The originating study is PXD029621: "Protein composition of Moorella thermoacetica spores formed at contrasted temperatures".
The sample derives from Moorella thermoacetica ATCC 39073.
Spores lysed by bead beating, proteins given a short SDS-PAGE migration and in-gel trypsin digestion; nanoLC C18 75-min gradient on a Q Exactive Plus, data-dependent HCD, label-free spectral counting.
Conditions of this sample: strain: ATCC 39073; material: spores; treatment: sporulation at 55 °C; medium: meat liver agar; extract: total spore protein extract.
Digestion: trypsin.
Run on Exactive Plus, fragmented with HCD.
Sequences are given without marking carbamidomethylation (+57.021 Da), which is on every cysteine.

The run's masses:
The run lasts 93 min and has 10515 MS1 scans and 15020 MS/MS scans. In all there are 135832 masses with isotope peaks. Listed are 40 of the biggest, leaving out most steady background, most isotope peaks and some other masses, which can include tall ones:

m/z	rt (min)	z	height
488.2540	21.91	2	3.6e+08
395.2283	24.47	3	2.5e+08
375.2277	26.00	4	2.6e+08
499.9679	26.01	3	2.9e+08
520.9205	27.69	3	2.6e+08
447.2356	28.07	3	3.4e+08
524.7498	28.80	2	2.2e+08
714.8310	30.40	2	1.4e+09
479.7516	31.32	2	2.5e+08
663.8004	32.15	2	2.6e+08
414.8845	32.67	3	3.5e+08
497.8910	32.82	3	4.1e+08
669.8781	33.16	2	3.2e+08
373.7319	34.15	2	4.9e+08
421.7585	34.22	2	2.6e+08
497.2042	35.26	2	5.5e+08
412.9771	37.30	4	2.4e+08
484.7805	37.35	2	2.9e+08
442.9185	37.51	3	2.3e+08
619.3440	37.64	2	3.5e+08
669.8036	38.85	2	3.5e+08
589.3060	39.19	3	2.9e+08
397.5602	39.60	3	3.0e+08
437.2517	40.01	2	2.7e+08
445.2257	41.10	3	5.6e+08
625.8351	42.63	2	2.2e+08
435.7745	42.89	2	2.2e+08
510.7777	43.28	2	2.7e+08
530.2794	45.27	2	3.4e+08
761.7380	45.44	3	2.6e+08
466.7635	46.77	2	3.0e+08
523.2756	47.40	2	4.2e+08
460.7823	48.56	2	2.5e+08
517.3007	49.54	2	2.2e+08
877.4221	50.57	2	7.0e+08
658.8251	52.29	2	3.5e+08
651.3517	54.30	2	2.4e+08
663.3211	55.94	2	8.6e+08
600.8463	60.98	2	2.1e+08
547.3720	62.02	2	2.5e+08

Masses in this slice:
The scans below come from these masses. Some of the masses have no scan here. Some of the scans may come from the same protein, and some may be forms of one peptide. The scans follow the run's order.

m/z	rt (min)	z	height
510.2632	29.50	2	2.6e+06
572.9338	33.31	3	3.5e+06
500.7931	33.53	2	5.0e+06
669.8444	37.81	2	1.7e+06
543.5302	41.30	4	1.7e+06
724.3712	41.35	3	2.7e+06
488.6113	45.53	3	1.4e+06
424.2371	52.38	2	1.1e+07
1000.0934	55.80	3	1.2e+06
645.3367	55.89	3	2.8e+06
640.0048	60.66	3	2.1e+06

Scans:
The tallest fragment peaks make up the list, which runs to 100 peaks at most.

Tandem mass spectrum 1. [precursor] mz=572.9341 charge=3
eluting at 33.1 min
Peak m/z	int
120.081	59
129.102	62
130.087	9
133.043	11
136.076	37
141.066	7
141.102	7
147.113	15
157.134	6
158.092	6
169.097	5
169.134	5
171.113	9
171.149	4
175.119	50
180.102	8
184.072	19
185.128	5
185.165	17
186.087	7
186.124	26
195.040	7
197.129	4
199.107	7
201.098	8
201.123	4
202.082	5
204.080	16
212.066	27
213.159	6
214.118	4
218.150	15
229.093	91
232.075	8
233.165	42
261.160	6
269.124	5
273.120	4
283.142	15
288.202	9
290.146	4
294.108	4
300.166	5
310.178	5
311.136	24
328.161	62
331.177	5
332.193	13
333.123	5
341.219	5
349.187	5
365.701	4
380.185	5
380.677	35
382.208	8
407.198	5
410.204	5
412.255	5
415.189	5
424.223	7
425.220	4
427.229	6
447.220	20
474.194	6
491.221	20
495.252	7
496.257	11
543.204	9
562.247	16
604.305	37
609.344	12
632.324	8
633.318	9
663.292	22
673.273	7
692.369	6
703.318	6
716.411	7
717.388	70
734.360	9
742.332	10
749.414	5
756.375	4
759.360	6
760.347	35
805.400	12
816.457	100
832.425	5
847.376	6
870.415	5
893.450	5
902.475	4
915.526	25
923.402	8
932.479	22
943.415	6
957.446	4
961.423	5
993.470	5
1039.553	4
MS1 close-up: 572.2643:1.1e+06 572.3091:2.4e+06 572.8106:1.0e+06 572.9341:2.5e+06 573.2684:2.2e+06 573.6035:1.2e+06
Call: unassigned

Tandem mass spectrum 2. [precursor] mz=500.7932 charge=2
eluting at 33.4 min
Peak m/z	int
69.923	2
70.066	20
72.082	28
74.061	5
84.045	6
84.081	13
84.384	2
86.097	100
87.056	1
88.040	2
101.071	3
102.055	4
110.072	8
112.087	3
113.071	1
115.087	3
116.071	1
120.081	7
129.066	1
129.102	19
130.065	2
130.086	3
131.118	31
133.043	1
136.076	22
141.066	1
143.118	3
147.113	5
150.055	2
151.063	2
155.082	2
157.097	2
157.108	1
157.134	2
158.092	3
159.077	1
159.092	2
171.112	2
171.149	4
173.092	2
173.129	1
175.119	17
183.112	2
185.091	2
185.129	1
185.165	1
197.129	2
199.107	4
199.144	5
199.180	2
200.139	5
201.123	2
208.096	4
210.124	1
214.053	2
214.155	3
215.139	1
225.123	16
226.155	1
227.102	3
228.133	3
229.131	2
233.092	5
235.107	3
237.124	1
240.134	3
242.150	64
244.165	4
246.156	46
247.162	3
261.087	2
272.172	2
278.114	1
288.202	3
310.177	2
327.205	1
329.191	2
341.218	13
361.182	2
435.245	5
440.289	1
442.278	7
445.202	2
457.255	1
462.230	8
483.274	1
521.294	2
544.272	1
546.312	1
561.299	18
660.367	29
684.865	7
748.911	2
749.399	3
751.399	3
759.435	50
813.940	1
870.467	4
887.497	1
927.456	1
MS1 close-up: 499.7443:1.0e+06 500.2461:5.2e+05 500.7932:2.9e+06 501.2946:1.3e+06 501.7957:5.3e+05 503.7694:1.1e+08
Call: LQVVVTDAR - secure
Labelled peaks:
86.10,immonium L/I
242.15,b2
759.44,y7
246.16,y2
660.37,y6
72.08,immonium V
561.30,y5
175.12,y1
225.12,b2-NH3
341.22,b3
462.23,y4
84.05,immonium Q-NH3
199.14,int(VV)
200.14,int(QV-CO)
435.25,y8-H2O++
74.06,immonium T
171.15,int(VV-CO)
870.47,y8-NH3
158.09,y1-NH3
228.13,int(QV)
214.16,a2
101.07,immonium Q
112.09,immonium R-NH3
201.12,int(VT)
183.11,int(VT-H2O)
361.18,y3
445.20,y4-NH3
229.13,y2-NH3
88.04,immonium D
440.29,b4
327.21,int(QVV)
157.11,y1-H2O
544.27,y5-NH3
173.13,int(VT-CO)
887.50,y8

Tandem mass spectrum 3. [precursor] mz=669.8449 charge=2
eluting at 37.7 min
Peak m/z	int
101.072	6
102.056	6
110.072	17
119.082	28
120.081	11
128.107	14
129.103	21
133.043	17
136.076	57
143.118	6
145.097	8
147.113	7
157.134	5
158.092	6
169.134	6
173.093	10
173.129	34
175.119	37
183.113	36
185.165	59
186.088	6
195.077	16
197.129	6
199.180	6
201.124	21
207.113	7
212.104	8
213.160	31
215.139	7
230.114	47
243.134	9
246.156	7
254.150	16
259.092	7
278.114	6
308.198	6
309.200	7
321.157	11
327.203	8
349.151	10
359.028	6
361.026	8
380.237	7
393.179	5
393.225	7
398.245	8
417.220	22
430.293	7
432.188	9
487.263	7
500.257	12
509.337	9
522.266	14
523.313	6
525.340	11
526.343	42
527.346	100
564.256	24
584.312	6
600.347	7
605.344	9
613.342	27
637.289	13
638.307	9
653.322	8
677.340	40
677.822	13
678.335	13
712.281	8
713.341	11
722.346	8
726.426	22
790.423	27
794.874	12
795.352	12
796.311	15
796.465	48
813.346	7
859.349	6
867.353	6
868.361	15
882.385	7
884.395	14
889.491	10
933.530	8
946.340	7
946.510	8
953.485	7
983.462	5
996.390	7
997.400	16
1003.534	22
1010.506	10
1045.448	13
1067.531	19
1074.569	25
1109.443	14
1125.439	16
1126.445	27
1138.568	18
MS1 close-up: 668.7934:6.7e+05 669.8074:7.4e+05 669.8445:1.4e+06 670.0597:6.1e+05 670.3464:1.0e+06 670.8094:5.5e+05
Call: VTAGGYIIM(+15.99)GGGAR - secure
Labelled peaks:
136.08,immonium Y
677.34,y7
175.12,y1
183.11,b2-H2O
173.13,a2
790.42,y8
613.34,y7-CH4SO
1074.57,y12-CH4SO
564.26,y6
726.43,y8-CH4SO
1003.53,y11-CH4SO
417.22,y5
201.12,b2
1067.53,y11
1138.57,y12
254.15,b3-H2O
500.26,y6-CH4SO
889.49,y9-CH4SO
349.15,int(AGGY)
1010.51,y10
946.51,y10-CH4SO
953.49,y9
246.16,y2
186.09,int(AGG)
158.09,y1-NH3
278.11,int(GGY)
Probably mixed in: TQYSFSDDM(+15.99)TK, charge 2, m/z 669.78; its peaks: y1 147.11, b2 230.11, b3 393.18, y6 712.28, y7 859.35, y9 1109.44

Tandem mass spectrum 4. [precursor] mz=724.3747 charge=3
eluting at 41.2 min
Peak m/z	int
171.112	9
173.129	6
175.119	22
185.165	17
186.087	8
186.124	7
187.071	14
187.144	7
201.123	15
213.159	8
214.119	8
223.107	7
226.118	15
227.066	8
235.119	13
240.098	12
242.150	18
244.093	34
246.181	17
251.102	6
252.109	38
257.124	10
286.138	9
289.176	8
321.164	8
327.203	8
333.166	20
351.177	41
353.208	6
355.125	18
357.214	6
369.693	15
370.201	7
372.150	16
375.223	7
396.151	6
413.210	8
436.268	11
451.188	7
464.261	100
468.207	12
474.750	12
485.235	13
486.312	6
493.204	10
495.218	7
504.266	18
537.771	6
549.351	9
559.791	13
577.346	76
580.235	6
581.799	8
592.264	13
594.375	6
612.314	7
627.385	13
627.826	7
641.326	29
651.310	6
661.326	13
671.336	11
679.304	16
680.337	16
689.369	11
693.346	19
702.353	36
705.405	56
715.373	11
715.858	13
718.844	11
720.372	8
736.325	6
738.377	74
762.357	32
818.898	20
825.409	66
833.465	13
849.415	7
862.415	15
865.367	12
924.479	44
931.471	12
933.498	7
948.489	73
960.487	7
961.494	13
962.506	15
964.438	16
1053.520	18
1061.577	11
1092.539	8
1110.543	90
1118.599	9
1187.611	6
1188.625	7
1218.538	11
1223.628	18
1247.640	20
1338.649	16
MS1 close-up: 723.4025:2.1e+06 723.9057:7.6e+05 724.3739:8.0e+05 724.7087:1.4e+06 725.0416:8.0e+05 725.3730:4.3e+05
Call: HNVILQQDLGEVSPHEEVK - secure
Labelled peaks:
464.26,b4
1110.54,y10
577.35,b5
738.38,y6
948.49,b8
825.41,y7
705.41,b6
924.48,y8
351.18,b3
252.11,b2
244.09,int(QD)
641.33,y5
333.17,b3-H2O
1247.64,b11
504.27,y4
242.15,int(LQ)
1053.52,y9
1223.63,y11
185.17,int(VI-CO)
246.18,y2
372.15,int(QQD)
1338.65,y12
369.69,y6++
187.07,int(GE)
235.12,int(PH)
833.47,b7
485.24,int(LQQD)
474.75,b8++
931.47,b8-NH3
436.27,a4
1061.58,b9
493.20,int(PHEE)
257.12,int(QQ)
549.35,a5
1118.60,b10
171.11,int(LG)
286.14,int(DLG)
413.21,y7++
289.18,b5++
327.20,int(NVI)
720.37,y6-H2O
321.16,y5++
1092.54,y10-H2O
213.16,int(VI)
214.12,int(NV)
495.22,int(HEEV)
186.12,int(NV-CO)
612.31,y11++
375.22,y3
353.21,b6++
396.15,int(HEE)
357.21,y3-H2O

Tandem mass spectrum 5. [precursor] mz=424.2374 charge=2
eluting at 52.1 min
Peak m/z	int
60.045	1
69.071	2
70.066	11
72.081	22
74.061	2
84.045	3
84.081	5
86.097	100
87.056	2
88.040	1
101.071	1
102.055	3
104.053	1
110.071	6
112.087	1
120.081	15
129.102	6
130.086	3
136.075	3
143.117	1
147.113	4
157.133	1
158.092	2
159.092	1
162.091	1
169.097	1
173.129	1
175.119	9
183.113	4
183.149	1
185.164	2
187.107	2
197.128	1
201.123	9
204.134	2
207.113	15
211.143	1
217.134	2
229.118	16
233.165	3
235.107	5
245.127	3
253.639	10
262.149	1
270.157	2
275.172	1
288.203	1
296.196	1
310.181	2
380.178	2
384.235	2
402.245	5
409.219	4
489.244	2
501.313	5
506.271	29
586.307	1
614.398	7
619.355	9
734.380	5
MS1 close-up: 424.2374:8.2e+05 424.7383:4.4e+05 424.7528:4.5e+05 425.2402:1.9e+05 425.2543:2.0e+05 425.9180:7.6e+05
Call: IDLPFSR - secure
Labelled peaks:
86.10,immonium L/I
506.27,y4
229.12,b2
207.11,int(FS-CO)
120.08,immonium F
70.07,immonium P
253.64,y4++
619.36,y5
175.12,y1
201.12,a2
734.38,y6
235.11,int(FS)
409.22,y3
245.13,y2-NH3
489.24,y4-NH3
310.18,y5++
158.09,y1-NH3
183.15,int(LP-CO)
262.15,y2
112.09,immonium R-NH3
88.04,immonium D
60.05,immonium S
211.14,int(LP)

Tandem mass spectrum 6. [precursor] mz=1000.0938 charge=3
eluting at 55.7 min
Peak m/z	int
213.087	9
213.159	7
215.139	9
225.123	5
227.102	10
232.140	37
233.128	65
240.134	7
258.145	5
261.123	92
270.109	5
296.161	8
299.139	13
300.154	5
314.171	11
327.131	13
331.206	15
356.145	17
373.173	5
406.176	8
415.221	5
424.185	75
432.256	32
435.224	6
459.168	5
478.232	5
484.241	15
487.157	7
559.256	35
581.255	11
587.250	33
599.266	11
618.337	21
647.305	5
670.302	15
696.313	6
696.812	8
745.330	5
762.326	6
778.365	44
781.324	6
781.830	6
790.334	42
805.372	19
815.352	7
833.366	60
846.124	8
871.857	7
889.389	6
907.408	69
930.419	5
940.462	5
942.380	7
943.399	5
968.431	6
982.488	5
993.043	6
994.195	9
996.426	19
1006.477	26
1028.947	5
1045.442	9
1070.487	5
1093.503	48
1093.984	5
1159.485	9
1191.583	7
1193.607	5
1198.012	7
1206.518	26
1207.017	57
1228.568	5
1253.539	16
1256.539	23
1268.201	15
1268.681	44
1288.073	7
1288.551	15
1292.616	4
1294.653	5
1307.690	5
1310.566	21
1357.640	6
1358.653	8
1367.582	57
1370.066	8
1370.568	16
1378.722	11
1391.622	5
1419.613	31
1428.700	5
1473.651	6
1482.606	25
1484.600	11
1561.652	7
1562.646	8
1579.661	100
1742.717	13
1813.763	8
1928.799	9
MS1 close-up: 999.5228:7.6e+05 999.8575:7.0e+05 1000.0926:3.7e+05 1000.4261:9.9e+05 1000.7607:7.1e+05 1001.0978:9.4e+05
Call: YPYYPEEKDAYPDGGCSVECWTVGR - secure
Labelled peaks:
1579.66,y14
261.12,b2
424.19,b3
907.41,y7
233.13,a2
1207.02,y21++ M+1
1367.58,y12
1093.50,y9
778.37,y6
790.33,y14++
232.14,y2
559.26,a4
587.25,b4
432.26,y4
1419.61,b11
1006.48,y8
1206.52,y21++
1482.61,y13
1256.54,b10
1310.57,y11
618.34,y5
356.15,int(PEE)
1253.54,y10
670.30,int(PEEKDA)
484.24,int(PEEK)
331.21,y3
1742.72,y15
327.13,int(YY)
299.14,int(YY-CO)
599.27,int(PEEKD)
227.10,int(PE)
1928.80,y17
213.09,int(PD)
1813.76,y16
406.18,b3-H2O
1562.65,y14-NH3
1561.65,y14-H2O
240.13,int(EK-H2O)
871.86,y15++
1198.01,y21-NH3++
942.38,b7
487.16,int(PDGGC)
781.83,y14-NH3++
889.39,y7-H2O
781.32,y14-H2O++
1391.62,a11
478.23,int(KDAY)
258.15,int(EK)
1070.49,b8
270.11,int(PDG)
373.17,int(EKD)
1028.95,y18++

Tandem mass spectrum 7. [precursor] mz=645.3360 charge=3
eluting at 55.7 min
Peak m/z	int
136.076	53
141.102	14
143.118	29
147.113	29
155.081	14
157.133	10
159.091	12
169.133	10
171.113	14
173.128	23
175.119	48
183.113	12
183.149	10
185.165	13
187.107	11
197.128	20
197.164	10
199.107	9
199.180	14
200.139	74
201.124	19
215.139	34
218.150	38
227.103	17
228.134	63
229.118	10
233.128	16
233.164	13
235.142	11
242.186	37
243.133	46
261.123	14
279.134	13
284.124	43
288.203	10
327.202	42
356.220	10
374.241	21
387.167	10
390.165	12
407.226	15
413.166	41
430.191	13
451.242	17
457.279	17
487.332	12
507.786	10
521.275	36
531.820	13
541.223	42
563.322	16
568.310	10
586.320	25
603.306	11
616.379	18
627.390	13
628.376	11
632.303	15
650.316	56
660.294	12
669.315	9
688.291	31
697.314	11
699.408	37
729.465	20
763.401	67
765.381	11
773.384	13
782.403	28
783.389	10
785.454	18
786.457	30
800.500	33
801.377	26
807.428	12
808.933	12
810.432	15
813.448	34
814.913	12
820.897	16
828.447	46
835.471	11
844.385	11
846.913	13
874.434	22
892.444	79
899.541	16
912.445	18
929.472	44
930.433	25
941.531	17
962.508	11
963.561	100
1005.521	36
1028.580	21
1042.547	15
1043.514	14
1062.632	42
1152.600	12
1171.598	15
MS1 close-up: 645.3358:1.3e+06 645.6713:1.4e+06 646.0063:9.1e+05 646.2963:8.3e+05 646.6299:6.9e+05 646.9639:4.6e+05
Call: LKPGEEQFLELEM(+15.99)GVAK - secure
Labelled peaks:
892.44,y8
200.14,y2-H2O
763.40,y7
228.13,int(GVA)
650.32,y6
828.45,y8-CH4SO
929.47,b8
284.12,int(PGE)
541.22,int(PGEEQ)
413.17,int(PGEE)
218.15,y2
242.19,b2
521.28,y5
1005.52,y9
688.29,int(PGEEQF)
147.11,y1
782.40,b7
586.32,y6-CH4SO
874.43,y8-H2O
374.24,y4
201.12,y2-NH3
912.45,b8-NH3
941.53,y9-CH4SO
457.28,y5-CH4SO
1171.60,b10
1042.55,b9
632.30,y6-H2O
846.91,y15++
814.91,y15-CH4SO++
1152.60,y10
765.38,b7-NH3
356.22,int(LEL)

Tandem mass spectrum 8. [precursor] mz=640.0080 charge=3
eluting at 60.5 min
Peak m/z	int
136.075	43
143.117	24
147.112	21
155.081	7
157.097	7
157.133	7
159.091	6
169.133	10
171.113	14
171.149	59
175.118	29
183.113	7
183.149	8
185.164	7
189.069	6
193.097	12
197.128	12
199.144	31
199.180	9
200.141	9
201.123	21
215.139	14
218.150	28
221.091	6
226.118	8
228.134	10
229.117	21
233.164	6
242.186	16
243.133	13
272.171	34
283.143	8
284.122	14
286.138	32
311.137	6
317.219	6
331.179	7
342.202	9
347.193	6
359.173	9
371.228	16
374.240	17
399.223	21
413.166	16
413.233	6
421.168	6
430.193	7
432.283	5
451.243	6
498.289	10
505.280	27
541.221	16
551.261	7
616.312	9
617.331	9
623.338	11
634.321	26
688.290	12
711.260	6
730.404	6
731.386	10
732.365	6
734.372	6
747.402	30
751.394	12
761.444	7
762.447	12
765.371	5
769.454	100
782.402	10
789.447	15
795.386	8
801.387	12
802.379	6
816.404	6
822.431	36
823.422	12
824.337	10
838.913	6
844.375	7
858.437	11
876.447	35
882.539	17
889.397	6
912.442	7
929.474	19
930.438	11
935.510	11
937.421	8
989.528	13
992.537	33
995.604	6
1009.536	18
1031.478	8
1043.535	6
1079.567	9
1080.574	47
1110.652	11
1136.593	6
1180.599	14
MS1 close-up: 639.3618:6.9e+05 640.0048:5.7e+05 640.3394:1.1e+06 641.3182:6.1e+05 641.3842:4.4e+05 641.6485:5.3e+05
Relative to scan 7, this peptide measures about 15.98 Da lighter. The peaks in common include that scan's b2, b7, b8, y1, y2 and y4. Moved by the same mass: scan 7's y5 to 505.28, y6 to 634.32, y7 to 747.40, y8 to 876.45, y9 to 989.53.
Call: LKPGEEQFLELEMGVAK - probable
Labelled peaks:
876.45,y8
747.40,y7
218.15,y2
505.28,y5
634.32,y6
147.11,y1
201.12,y2-NH3
929.47,b8
374.24,y4
541.22,int(PGEEQ)
242.19,b2
413.17,int(PGEE)
284.12,int(PGE)
989.53,y9
688.29,int(PGEEQF)
801.39,b14++
858.44,y8-H2O
782.40,b7
228.13,int(GVA)
359.17,int(MGVA)
200.14,y2-H2O
616.31,y6-H2O
912.44,b8-NH3
1136.59,y10
838.91,y15++
317.22,y3
765.37,b7-NH3
Probably mixed in: AVDIIPVEVVAR, charge 2, m/z 640.88; its peaks: b2 171.11, y1 175.12, b3 286.14, b4 399.22, y7 769.45, y8 882.54, y10 1110.65

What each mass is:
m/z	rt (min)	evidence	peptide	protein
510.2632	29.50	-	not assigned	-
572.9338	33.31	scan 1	not assigned	-
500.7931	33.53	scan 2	LQVVVTDAR	DUF4380 domain-containing protein (Q2RGX0)
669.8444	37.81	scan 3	VTAGGYIIM(+15.99)GGGAR	DUF4380 domain-containing protein (Q2RGX0)
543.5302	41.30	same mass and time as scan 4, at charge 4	HNVILQQDLGEVSPHEEVK	DUF4380 domain-containing protein (Q2RGX0)
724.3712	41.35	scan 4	HNVILQQDLGEVSPHEEVK	DUF4380 domain-containing protein (Q2RGX0)
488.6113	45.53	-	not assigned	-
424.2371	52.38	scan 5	IDLPFSR	DUF4380 domain-containing protein (Q2RGX0)
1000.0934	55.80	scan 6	YPYYPEEKDAYPDGGCSVECWTVGR	DUF4380 domain-containing protein (Q2RGX0)
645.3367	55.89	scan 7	LKPGEEQFLELEM(+15.99)GVAK	DUF4380 domain-containing protein (Q2RGX0)
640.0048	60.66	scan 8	LKPGEEQFLELEMGVAK	DUF4380 domain-containing protein (Q2RGX0)

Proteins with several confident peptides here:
- Scans 2, 3, 4, 5, 6, 7 and 8: 6 peptides of DUF4380 domain-containing protein (Moth_2023, Q2RGX0). These scans cover residues 258-282, 309-325, 333-346, 366-393 and 398-404 of its 430 residues.